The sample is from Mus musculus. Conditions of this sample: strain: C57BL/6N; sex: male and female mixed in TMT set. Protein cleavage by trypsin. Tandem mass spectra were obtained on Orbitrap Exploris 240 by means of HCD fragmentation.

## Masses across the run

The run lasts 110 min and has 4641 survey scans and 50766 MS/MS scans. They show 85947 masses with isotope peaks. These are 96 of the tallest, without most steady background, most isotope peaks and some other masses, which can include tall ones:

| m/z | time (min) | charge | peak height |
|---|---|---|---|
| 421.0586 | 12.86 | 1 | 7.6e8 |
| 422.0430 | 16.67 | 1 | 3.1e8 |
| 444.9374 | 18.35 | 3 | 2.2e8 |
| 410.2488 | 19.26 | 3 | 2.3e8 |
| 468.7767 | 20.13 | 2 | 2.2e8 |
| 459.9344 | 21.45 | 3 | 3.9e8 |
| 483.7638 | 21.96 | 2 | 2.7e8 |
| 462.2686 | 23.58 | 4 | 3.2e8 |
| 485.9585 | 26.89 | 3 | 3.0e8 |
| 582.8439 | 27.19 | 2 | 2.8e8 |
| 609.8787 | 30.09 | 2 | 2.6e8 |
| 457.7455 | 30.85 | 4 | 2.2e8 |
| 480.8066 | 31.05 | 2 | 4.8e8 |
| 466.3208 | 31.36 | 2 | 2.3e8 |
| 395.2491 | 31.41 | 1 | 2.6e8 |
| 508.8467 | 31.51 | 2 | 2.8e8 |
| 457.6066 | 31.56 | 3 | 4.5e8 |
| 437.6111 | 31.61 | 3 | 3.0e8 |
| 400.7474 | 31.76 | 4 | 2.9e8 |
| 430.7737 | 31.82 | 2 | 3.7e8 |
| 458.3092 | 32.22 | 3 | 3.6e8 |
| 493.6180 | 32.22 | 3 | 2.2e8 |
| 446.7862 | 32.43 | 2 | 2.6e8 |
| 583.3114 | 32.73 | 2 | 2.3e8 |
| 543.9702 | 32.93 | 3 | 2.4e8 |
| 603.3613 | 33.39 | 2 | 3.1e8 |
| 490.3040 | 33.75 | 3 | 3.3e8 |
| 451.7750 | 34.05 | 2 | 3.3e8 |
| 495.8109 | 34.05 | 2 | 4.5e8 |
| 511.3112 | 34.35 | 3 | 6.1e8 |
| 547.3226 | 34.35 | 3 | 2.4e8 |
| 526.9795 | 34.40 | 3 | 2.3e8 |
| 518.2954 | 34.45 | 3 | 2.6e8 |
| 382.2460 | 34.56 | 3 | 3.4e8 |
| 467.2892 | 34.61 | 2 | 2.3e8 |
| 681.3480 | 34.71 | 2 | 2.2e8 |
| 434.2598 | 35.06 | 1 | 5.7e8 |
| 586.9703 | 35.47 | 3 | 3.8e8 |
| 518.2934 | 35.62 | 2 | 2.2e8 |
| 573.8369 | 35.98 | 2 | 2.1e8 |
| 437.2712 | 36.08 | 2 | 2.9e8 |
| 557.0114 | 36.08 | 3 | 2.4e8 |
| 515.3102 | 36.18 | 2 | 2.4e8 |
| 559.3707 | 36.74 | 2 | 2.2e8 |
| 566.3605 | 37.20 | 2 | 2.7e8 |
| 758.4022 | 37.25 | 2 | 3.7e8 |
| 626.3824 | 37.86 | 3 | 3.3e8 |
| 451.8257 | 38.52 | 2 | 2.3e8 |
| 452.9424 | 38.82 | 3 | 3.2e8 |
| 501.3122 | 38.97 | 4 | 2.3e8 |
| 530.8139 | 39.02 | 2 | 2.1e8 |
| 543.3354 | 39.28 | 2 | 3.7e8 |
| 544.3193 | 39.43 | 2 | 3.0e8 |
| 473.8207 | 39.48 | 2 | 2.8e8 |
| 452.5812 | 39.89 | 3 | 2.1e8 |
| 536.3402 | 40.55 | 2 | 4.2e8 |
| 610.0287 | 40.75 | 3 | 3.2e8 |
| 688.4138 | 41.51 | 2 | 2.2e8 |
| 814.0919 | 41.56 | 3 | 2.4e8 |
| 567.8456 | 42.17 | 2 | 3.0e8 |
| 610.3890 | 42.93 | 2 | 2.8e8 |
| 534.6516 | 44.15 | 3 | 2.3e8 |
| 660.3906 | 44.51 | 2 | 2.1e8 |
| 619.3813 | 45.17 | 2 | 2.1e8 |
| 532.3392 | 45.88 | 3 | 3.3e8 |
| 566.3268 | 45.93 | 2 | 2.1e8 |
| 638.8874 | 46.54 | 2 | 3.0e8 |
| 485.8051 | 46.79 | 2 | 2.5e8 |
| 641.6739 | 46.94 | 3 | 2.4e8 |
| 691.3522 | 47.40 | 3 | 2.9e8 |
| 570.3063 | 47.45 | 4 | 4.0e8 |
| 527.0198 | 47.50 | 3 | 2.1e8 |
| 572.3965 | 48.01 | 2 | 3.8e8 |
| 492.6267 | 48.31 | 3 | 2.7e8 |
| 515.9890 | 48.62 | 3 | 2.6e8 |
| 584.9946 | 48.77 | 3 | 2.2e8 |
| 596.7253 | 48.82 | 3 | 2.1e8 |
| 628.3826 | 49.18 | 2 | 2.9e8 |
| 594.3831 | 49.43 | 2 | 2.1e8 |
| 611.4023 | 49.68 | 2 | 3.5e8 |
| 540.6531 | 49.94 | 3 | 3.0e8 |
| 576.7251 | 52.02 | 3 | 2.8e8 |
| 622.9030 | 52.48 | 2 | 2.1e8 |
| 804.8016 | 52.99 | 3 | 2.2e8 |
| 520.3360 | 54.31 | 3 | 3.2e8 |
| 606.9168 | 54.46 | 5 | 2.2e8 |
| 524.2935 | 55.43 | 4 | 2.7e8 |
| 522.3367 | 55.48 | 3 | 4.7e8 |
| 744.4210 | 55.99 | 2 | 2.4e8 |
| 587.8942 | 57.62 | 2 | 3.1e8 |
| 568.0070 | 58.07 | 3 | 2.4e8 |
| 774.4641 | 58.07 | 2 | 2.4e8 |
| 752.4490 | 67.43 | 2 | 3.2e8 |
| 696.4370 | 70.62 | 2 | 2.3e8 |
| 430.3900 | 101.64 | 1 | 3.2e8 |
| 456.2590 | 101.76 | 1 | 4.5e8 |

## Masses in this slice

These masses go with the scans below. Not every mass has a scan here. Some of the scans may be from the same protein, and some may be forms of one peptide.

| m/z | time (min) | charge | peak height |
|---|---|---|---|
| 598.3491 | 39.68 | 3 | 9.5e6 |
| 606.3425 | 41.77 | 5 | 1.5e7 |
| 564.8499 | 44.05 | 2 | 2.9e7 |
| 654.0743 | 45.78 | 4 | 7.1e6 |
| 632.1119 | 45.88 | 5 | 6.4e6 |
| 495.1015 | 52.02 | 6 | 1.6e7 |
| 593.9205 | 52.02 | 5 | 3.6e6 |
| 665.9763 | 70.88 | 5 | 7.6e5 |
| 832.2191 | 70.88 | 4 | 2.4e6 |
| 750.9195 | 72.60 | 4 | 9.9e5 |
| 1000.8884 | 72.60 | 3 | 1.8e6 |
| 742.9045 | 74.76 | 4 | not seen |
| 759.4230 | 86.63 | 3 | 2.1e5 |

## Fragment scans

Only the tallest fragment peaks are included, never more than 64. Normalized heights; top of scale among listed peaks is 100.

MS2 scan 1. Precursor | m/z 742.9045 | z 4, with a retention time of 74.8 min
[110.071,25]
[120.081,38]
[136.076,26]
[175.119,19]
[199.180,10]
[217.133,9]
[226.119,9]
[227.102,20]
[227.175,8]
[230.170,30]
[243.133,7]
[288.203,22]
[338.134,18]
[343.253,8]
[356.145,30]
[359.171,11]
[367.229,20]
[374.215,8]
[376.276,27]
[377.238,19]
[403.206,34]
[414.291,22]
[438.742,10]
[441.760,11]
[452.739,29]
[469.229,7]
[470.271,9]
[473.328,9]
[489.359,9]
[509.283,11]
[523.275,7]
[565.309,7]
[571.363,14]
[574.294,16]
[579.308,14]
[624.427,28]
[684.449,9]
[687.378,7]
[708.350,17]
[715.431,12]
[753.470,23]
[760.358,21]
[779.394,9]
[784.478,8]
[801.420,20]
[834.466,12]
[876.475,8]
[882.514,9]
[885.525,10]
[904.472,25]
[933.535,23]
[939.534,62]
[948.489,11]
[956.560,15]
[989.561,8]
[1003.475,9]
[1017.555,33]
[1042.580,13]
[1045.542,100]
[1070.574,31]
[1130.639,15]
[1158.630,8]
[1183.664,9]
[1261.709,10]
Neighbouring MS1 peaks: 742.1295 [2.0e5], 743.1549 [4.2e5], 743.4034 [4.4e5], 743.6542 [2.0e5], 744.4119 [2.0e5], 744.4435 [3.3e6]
Peak labels: 175.119 y(1) | 288.203 y(2) | 760.358 y(7) | 1003.475 y(10) | 801.420 y(15)++ | 571.363 b(3) | 684.449 b(4) | 885.525 b(7) | 956.560 b(8) | 753.470 b(5)-H2O | 230.170 cleaved tag
Candidate sequences: {"[TMT6plex]-EVILSGGAINSPQLLMLSGVGNADDLR": 0.90}
Likely co-fragmented peptide: [TMT6plex]-IAPLEEGMLPFNLAEAQR, charge 3, m/z 743.40; its peaks: 374.215 y(3) | 414.291 b(2) | 574.294 y(5) | 624.427 b(4) | 687.378 y(6) | 882.514 b(6) | 939.534 b(7) | 948.489 y(8) | 1045.542 y(9) | 1070.574 b(8) | 1158.630 y(10) | 1183.664 b(9)

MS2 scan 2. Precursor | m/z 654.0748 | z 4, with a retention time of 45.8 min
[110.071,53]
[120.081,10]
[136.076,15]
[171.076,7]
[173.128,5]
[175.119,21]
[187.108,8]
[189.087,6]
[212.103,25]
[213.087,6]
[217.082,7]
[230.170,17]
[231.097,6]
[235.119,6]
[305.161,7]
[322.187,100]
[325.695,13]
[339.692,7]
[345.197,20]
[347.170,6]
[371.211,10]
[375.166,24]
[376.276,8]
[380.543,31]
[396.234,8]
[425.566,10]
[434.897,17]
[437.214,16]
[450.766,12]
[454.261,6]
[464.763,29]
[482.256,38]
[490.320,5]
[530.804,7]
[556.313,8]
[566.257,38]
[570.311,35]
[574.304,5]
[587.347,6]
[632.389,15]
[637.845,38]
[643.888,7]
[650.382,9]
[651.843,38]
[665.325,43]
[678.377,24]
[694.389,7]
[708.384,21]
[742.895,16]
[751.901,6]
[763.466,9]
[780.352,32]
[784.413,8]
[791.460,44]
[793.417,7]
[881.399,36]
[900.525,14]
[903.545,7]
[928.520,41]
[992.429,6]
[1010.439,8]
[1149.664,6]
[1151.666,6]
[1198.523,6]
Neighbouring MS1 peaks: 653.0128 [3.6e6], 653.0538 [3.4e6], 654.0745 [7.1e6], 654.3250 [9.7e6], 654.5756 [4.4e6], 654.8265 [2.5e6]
Peak labels: 175.119 y(1) | 322.187 y(2) | 437.214 y(3) | 566.257 y(4) | 665.325 y(5) | 780.352 y(6) | 881.399 y(7) | 1010.439 y(8) | 1198.523 y(10) | 345.197 b(1) | 482.256 b(2) | 678.377 b(4) | 339.692 b(4)++ | 791.460 b(5) | 396.234 b(5)++ | 928.520 b(6) | 464.763 b(6)++ | 570.311 b(8)++ | 380.543 b(8)+++ | 651.843 b(9)++ | 434.897 b(9)+++ | 708.384 b(10)++ | 751.901 b(11)++ | 305.161 y(2)-NH3 | 992.429 y(8)-H2O | 742.895 b(11)-H2O++ | 793.417 b(12)-H2O++ | 454.261 a(2) | 650.382 a(4) | 763.466 a(5) | 900.525 a(6) | 171.076 int ST-H2O | 189.087 int ST | 212.103 int PN | 213.087 int TE-H2O | 217.082 int TD | 231.097 int TE | 235.119 int HP | 375.166 int PNY | 110.071 immonium H | 120.081 immonium F | 136.076 immonium Y | 230.170 cleaved tag
Candidate sequences: {"[TMT6plex]-DHPVIHPNYLSTETDVEDFR": 0.99}

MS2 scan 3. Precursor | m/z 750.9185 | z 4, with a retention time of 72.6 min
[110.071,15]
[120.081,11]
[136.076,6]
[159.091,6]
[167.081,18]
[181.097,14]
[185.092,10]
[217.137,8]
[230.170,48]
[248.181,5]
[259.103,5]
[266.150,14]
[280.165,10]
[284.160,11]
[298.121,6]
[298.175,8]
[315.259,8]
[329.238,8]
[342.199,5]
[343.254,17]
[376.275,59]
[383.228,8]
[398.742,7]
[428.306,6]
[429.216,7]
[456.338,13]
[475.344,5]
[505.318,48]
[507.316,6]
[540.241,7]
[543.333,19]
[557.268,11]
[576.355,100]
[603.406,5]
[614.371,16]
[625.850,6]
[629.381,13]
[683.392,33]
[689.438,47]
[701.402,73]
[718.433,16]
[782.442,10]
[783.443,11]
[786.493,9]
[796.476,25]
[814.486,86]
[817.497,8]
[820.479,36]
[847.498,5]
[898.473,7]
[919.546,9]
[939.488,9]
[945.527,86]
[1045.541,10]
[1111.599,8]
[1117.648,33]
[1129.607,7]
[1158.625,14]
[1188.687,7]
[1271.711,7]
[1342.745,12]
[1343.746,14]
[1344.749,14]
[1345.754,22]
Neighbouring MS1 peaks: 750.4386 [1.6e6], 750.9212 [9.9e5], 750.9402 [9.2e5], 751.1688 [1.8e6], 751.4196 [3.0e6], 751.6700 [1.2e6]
Peak labels: 376.275 y(1) | 505.318 y(2) | 576.355 y(3) | 689.438 y(4) | 820.479 y(5) | 919.546 y(6) | 1117.648 y(8) | 1188.687 y(9) | 329.238 b(1) | 428.306 b(2) | 543.333 b(3) | 614.371 b(4) | 701.402 b(5) | 814.486 b(6) | 945.527 b(7) | 1129.607 b(9) | 280.165 y(3)-NH3++ | 683.392 b(5)-H2O | 796.476 b(6)-H2O | 1111.599 b(9)-H2O | 786.493 a(6) | 167.081 int PS-H2O | 185.092 int PS | 259.103 int SGN | 266.150 int PSV-H2O | 284.160 int PSV | 298.175 int PTV | 383.228 int PSVV | 429.216 int SIMP | 230.170 cleaved tag
Candidate sequences: {"[TMT6plex]-VVDASIMPSVVSGNLNAPTVMIAEK[TMT6plex]": 0.99}

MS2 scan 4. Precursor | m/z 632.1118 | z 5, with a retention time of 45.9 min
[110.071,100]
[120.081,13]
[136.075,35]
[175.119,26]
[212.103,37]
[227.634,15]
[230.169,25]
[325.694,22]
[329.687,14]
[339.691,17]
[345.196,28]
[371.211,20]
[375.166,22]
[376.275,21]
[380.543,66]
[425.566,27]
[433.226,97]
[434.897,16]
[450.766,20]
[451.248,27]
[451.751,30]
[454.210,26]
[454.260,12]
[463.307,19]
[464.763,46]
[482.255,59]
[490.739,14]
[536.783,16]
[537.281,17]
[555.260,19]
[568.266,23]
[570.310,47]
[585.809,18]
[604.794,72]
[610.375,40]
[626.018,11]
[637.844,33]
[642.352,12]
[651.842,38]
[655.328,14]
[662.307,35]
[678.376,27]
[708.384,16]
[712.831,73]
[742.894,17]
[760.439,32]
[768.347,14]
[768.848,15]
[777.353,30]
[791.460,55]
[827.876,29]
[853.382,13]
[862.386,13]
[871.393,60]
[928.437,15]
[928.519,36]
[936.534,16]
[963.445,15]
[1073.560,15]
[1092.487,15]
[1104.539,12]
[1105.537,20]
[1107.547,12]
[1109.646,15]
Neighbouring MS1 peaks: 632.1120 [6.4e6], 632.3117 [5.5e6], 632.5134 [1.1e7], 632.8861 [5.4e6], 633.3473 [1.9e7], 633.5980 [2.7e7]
Compared with scan 2, this peptide measures about 543.25 Da heavier. The peaks in common include that scan's b(6), b(6)++, b(8)++, b(8)+++, b(9)++, b(9)+++, b(10)++ and y(1).
Peak labels: 175.119 y(1) | 433.226 y(6)++ | 490.739 y(7)++ | 555.260 y(8)++ | 604.794 y(9)++ | 662.307 y(10)++ | 712.831 y(11)++ | 777.353 y(12)++ | 827.876 y(13)++ | 871.393 y(14)++ | 345.196 b(1) | 482.255 b(2) | 678.376 b(4) | 339.691 b(4)++ | 791.460 b(5) | 928.519 b(6) | 464.763 b(6)++ | 570.310 b(8)++ | 380.543 b(8)+++ | 651.842 b(9)++ | 434.897 b(9)+++ | 708.384 b(10)++ | 963.445 y(7)-NH3 | 1092.487 y(8)-NH3 | 768.347 y(12)-H2O++ | 862.386 y(14)-H2O++ | 742.894 b(11)-H2O++ | 454.260 a(2) | 212.103 int PN | 375.166 int PNY | 110.071 immonium H | 120.081 immonium F | 136.075 immonium Y | 230.169 cleaved tag | 768.848 y(12)-H2O++ isotope
Candidate sequences: {"[TMT6plex]-DHPVIHPNYLSTETDVEDFRQC[Carbamidomethyl]VR": 0.99}

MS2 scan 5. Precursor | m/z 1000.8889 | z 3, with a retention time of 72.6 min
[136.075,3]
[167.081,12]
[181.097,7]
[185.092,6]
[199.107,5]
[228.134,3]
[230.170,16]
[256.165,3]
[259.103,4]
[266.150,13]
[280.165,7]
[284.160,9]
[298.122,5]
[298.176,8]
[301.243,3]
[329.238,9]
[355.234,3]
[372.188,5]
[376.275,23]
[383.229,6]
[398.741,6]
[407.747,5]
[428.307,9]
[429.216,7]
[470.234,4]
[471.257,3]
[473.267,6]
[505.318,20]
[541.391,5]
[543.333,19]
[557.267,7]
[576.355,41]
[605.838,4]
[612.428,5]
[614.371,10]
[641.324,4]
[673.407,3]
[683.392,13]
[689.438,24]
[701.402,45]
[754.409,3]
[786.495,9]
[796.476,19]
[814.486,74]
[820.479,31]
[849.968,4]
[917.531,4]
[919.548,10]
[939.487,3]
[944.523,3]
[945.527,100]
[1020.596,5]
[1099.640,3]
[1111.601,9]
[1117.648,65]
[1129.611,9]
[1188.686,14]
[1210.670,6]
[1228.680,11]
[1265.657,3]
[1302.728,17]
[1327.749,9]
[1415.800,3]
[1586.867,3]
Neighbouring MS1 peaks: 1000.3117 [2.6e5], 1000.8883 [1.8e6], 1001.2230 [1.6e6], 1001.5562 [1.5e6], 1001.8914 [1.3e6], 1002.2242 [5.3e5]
Same neutral mass as scan 3, at another charge and at about the same time. Shared peaks include that scan's y(1), y(2), y(3), y(4), y(5), y(6), y(8) and y(9).
Peak labels: 376.275 y(1) | 505.318 y(2) | 576.355 y(3) | 689.438 y(4) | 820.479 y(5) | 919.548 y(6) | 1020.596 y(7) | 1117.648 y(8) | 1188.686 y(9) | 1302.728 y(10) | 1415.800 y(11) | 1586.867 y(13) | 329.238 b(1) | 428.307 b(2) | 543.333 b(3) | 614.371 b(4) | 701.402 b(5) | 814.486 b(6) | 945.527 b(7) | 1129.611 b(9) | 1228.680 b(10) | 1327.749 b(11) | 280.165 y(3)-NH3++ | 1099.640 y(8)-H2O | 683.392 b(5)-H2O | 796.476 b(6)-H2O | 1111.601 b(9)-H2O | 1210.670 b(10)-H2O | 301.243 a(1) | 673.407 a(5) | 786.495 a(6) | 917.531 a(7) | 167.081 int PS-H2O | 181.097 int PT-H2O | 185.092 int PS | 199.107 int PT | 228.134 int NL | 259.103 int SGN | 266.150 int PSV-H2O | 284.160 int PSV | 298.176 int PTV | 372.188 int SGNL | 383.229 int PSVV | 429.216 int SIMP | 230.170 cleaved tag
Candidate sequences: {"[TMT6plex]-VVDASIMPSVVSGNLNAPTVMIAEK[TMT6plex]": 0.99}

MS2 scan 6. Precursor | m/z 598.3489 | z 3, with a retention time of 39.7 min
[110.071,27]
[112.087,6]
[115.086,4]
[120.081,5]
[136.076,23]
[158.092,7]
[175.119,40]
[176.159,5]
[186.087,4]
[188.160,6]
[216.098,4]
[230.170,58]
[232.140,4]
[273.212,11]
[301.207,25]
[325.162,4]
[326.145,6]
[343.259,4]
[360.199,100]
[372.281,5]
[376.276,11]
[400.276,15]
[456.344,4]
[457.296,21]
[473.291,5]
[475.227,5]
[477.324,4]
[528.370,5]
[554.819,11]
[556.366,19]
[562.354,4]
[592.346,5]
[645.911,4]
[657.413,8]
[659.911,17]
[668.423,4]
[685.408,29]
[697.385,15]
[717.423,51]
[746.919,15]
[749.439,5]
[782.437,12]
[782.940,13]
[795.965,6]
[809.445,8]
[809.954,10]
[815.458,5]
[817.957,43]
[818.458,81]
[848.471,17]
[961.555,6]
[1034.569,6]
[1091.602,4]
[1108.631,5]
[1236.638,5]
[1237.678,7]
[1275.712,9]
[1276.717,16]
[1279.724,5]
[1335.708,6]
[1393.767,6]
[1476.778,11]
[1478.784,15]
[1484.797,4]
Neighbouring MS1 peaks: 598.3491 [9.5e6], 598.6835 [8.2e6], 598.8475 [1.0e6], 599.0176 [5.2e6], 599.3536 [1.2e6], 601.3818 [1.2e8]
Peak labels: 175.119 y(1) | 360.199 y(3) | 475.227 y(4) | 473.291 y(6)++ | 1108.631 y(7) | 554.819 y(7)++ | 1237.678 y(8) | 1393.767 y(10) | 697.385 y(10)++ | 746.919 y(11)++ | 301.207 b(1) | 400.276 b(2) | 457.296 b(3) | 556.366 b(4) | 685.408 b(5) | 848.471 b(6) | 961.555 b(7) | 659.911 b(8)++ | 717.423 b(9)++ | 158.092 y(1)-NH3 | 815.458 y(5)-NH3 | 1091.602 y(7)-NH3 | 273.212 a(1) | 372.281 a(2) | 528.370 a(4) | 657.413 a(5) | 592.346 precursor-H2O+++ | 186.087 int GQ | 749.439 int YIK[TMT6plex]D | 112.087 immonium R-NH3 | 136.076 immonium Y | 230.170 cleaved tag
Candidate sequences: {"[TMT6plex]-AVGVEYIK[TMT6plex]DGQR": 0.99}

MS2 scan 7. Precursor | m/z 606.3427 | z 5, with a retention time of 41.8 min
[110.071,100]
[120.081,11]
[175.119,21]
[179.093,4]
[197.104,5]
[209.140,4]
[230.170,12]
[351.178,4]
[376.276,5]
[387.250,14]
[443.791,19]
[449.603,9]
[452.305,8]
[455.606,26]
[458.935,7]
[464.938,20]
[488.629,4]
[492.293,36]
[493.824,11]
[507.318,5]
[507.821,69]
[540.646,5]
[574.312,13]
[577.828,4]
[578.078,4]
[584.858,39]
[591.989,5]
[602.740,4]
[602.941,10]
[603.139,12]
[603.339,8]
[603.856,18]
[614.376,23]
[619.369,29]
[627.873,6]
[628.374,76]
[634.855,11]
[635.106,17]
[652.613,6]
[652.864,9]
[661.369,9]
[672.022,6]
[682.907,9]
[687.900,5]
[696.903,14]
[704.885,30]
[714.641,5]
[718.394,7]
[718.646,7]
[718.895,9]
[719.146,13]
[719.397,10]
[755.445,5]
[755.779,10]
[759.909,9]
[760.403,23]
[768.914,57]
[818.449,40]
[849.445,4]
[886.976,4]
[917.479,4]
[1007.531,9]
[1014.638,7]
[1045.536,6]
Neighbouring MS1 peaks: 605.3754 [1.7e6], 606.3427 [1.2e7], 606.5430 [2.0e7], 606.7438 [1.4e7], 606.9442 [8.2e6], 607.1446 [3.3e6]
Peak labels: 175.119 y(1) | 492.293 y(4) | 849.445 y(7) | 603.856 y(8)++ | 661.369 y(9)++ | 704.885 y(10)++ | 768.914 y(11)++ | 818.449 y(12)++ | 886.976 y(13)++ | 1007.531 y(16)++ | 672.022 y(16)+++ | 387.250 b(3)++ | 443.791 b(4)++ | 1014.638 b(5) | 507.821 b(5)++ | 584.858 b(7)++ | 628.374 b(8)++ | 696.903 b(9)++ | 464.938 b(9)+++ | 540.646 b(11)+++ | 759.909 y(11)-H2O++ | 760.403 y(11)-NH3++ | 619.369 b(8)-H2O++ | 687.900 b(9)-H2O++ | 602.740 precursor-H2O^5 | 602.941 precursor-NH3^5 | 110.071 immonium H | 120.081 immonium F | 230.170 cleaved tag | 603.139 precursor-NH3^5 isotope | 603.339 precursor-NH3^5 2nd isotope
Candidate sequences: {"[TMT6plex]-GK[TMT6plex]ELQPGSHVQSDK[TMT6plex]EIDAFVR": 0.99}

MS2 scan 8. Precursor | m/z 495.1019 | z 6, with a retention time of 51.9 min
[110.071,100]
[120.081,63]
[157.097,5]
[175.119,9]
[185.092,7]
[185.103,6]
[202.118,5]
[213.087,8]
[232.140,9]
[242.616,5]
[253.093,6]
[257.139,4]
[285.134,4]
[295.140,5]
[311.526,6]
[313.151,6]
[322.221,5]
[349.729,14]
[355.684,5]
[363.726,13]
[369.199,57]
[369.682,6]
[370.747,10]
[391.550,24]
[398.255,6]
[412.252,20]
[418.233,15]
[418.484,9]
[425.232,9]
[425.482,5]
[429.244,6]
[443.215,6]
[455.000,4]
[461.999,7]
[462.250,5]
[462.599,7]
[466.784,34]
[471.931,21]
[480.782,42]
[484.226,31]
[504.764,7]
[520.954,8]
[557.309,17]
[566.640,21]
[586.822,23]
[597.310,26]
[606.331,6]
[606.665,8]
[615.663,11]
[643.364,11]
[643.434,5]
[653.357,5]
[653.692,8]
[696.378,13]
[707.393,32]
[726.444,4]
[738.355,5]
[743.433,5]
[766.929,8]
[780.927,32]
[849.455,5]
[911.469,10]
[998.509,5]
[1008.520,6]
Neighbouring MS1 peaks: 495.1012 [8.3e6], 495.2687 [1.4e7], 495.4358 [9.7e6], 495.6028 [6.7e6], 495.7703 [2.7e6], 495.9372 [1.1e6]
Peak labels: 175.119 y(1) | 232.140 y(2) | 369.199 y(3) | 185.103 y(3)++ | 484.226 y(4) | 242.616 y(4)++ | 597.310 y(5) | 696.378 y(6) | 911.469 y(8) | 1008.520 y(9) | 504.764 y(9)++ | 726.444 b(5) | 363.726 b(5)++ | 412.252 b(6)++ | 480.782 b(7)++ | 586.822 b(9)++ | 391.550 b(9)+++ | 643.364 b(10)++ | 429.244 b(10)+++ | 707.393 b(11)++ | 471.931 b(11)+++ | 780.927 b(12)++ | 520.954 b(12)+++ | 849.455 b(13)++ | 566.640 b(13)+++ | 615.663 b(14)+++ | 653.357 b(15)+++ | 157.097 int GV | 185.092 int PS | 213.087 int PD | 253.093 int DH | 257.139 int FH-CO | 285.134 int FH | 295.140 int PSQ-H2O | 313.151 int PSQ | 738.355 int PDIQFH | 110.071 immonium H | 120.081 immonium F | 653.692 b(15)+++ isotope
Candidate sequences: {"[TMT6plex]-SRPGVPHPDIQFHFLPSQVIDHGR": 0.99}

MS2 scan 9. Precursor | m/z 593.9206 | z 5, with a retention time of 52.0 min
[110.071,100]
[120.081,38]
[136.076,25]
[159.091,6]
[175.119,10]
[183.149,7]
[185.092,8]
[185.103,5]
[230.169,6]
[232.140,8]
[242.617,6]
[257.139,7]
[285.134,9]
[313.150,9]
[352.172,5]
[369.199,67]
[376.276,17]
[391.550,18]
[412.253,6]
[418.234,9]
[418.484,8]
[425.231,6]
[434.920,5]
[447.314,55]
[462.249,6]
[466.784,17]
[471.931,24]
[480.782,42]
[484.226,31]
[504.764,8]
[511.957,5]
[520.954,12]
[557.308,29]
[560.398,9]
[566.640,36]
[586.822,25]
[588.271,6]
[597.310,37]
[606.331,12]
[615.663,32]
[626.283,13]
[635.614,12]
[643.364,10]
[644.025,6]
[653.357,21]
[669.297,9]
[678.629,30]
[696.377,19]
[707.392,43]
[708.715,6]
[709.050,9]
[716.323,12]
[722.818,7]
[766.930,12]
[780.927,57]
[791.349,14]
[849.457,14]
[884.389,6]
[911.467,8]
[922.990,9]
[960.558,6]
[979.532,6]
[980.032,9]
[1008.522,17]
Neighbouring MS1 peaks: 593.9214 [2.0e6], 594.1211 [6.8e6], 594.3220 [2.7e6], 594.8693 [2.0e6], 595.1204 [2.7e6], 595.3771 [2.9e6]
Same neutral mass as scan 8, at another charge and at about the same time. Recurring here: scan 8's y(3)++, y(4), y(4)++, y(5), y(6), y(8), y(9) and y(9)++.
Peak labels: 175.119 y(1) | 232.140 y(2) | 369.199 y(3) | 185.103 y(3)++ | 484.226 y(4) | 242.617 y(4)++ | 597.310 y(5) | 696.377 y(6) | 911.467 y(8) | 1008.522 y(9) | 504.764 y(9)++ | 412.253 b(6)++ | 960.558 b(7) | 480.782 b(7)++ | 586.822 b(9)++ | 391.550 b(9)+++ | 643.364 b(10)++ | 707.392 b(11)++ | 471.931 b(11)+++ | 780.927 b(12)++ | 520.954 b(12)+++ | 849.457 b(13)++ | 566.640 b(13)+++ | 922.990 b(14)++ | 615.663 b(14)+++ | 979.532 b(15)++ | 653.357 b(15)+++ | 352.172 y(3)-NH3 | 185.092 int PS | 257.139 int FH-CO | 285.134 int FH | 313.150 int PSQ | 110.071 immonium H | 120.081 immonium F | 230.169 cleaved tag | 980.032 b(15)++ isotope
Candidate sequences: {"[TMT6plex]-SRPGVPHPDIQFHFLPSQVIDHGR": 0.99}

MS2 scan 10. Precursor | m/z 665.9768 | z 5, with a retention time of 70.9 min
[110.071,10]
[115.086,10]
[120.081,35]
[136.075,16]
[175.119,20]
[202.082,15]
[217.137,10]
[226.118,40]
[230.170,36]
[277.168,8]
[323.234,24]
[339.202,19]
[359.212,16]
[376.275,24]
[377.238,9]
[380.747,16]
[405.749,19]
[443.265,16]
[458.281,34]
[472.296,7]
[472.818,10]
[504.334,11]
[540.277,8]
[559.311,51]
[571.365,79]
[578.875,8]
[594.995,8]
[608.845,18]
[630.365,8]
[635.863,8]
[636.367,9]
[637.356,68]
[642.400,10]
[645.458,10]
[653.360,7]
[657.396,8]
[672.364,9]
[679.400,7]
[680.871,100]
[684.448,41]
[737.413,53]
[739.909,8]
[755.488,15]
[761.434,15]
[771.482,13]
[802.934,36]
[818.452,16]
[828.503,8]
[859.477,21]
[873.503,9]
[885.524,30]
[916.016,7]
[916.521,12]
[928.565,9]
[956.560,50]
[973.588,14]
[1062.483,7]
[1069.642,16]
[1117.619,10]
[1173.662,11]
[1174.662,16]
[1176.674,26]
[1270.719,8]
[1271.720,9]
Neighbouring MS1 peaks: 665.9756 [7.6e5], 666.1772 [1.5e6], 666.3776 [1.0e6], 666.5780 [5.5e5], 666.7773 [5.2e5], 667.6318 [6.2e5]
Compared with scan 1, the neutral mass is about 357.26 Da heavier. The peaks in common include scan 1's b(3), b(4), b(7) and b(8). Shifted by that mass: scan 1's y(2) to 645.458 (y(3) here), y(7) to 1117.619 (y(8) here).
Peak labels: 376.275 y(1) | 645.458 y(3) | 323.234 y(3)++ | 380.747 y(4)++ | 1117.619 y(8) | 559.311 y(8)++ | 608.845 y(9)++ | 637.356 y(10)++ | 680.871 y(11)++ | 737.413 y(12)++ | 802.934 y(13)++ | 859.477 y(14)++ | 916.016 y(15)++ | 359.212 b(1) | 458.281 b(2) | 571.365 b(3) | 684.448 b(4) | 771.482 b(5) | 828.503 b(6) | 885.524 b(7) | 956.560 b(8) | 1069.642 b(9) | 1270.719 b(11) | 672.364 y(11)-NH3++ | 928.565 a(8) | 202.082 int NS | 226.118 int PQ | 339.202 int PQL | 230.170 cleaved tag | 916.521 y(15)++ isotope | 1271.720 b(11) isotope
Candidate sequences: {"[TMT6plex]-EVILSGGAINSPQLLMLSGVGNADDLRK[TMT6plex]": 0.99}
Likely co-fragmented peptide: [TMT6plex]-ELVALMSAIR, charge 2, m/z 666.40; its peaks: 175.119 y(1) | 472.296 b(2) | 642.400 b(4) | 755.488 b(5) | 761.434 y(7) | 973.588 y(9)

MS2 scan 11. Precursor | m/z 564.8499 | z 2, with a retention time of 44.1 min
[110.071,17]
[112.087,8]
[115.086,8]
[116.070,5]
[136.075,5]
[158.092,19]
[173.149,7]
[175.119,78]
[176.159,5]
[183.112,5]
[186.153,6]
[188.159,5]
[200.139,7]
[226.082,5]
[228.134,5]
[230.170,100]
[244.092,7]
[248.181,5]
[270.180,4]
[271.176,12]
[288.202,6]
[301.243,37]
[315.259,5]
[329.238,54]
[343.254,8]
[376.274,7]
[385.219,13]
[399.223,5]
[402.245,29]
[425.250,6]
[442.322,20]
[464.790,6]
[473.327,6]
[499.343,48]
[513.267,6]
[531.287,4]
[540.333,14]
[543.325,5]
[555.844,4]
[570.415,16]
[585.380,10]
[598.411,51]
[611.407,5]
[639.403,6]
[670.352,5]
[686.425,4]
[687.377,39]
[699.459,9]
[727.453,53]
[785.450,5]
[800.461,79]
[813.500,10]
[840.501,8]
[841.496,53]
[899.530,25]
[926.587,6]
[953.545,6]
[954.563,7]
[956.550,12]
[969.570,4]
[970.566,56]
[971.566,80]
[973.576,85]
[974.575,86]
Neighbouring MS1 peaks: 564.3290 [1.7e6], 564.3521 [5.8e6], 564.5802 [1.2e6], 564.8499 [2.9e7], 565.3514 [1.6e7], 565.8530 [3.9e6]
Peak labels: 175.119 y(1) | 288.202 y(2) | 402.245 y(3) | 531.287 y(4) | 687.377 y(6) | 800.461 y(7) | 329.238 b(1) | 442.322 b(2) | 499.343 b(3) | 598.411 b(4) | 727.453 b(5) | 841.496 b(6) | 158.092 y(1)-NH3 | 271.176 y(2)-NH3 | 385.219 y(3)-NH3 | 670.352 y(6)-NH3 | 301.243 a(1) | 570.415 a(4) | 699.459 a(5) | 813.500 a(6) | 555.844 precursor-H2O++ | 200.139 int NL-CO | 226.082 int EN-H2O | 228.134 int NL | 244.092 int EN | 270.180 int IGV | 399.223 int IGVE | 112.087 immonium R-NH3 | 230.170 cleaved tag
Candidate sequences: {"[TMT6plex]-VIGVENLR": 0.99}

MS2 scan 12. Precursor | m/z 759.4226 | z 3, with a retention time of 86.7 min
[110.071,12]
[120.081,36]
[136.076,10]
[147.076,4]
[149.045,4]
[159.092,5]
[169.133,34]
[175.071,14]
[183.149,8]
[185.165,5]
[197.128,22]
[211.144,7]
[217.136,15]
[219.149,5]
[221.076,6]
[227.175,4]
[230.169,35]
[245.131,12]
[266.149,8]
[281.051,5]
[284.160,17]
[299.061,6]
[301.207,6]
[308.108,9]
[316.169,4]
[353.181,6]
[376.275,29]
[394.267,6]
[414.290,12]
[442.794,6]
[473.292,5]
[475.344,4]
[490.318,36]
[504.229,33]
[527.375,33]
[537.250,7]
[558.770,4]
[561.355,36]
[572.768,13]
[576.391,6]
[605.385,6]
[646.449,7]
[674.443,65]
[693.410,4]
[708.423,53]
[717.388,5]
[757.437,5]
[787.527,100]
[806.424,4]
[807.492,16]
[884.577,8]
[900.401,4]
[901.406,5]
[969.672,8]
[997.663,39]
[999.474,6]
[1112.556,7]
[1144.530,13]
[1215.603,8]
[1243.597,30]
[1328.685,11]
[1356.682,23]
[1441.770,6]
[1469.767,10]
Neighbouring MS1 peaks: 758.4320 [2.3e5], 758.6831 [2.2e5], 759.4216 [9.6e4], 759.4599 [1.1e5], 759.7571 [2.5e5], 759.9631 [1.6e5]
Peak labels: -
Candidate sequences: no peptide assigned

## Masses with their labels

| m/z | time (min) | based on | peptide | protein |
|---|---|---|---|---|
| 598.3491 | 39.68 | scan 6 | [TMT6plex]-AVGVEYIK[TMT6plex]DGQR | Chdh |
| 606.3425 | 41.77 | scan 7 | [TMT6plex]-GK[TMT6plex]ELQPGSHVQSDK[TMT6plex]EIDAFVR | Chdh |
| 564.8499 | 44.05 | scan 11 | [TMT6plex]-VIGVENLR | Chdh |
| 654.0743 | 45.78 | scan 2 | [TMT6plex]-DHPVIHPNYLSTETDVEDFR | Chdh |
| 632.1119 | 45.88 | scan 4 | [TMT6plex]-DHPVIHPNYLSTETDVEDFRQC[Carbamidomethyl]VR | Chdh |
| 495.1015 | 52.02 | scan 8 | [TMT6plex]-SRPGVPHPDIQFHFLPSQVIDHGR | Chdh |
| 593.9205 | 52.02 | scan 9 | [TMT6plex]-SRPGVPHPDIQFHFLPSQVIDHGR | Chdh |
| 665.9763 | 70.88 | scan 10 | [TMT6plex]-EVILSGGAINSPQLLMLSGVGNADDLRK[TMT6plex] | Chdh |
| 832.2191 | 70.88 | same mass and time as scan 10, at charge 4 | [TMT6plex]-EVILSGGAINSPQLLMLSGVGNADDLRK[TMT6plex] | Chdh |
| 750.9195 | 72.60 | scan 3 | [TMT6plex]-VVDASIMPSVVSGNLNAPTVMIAEK[TMT6plex] | Chdh |
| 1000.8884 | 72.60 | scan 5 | [TMT6plex]-VVDASIMPSVVSGNLNAPTVMIAEK[TMT6plex] | Chdh |
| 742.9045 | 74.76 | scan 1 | [TMT6plex]-EVILSGGAINSPQLLMLSGVGNADDLR | Chdh |
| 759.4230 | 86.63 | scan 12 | unlabelled | - |

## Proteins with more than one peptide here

- Scans 1, 2, 3, 4, 5, 6, 7, 8, 9, 10 and 11: 9 peptides of Choline dehydrogenase, mitochondrial (Chdh, Q8BJ64). These scans cover residues 274-285, 293-320, 391-414, 446-469, 485-505 and 536-568 of its 596 residues.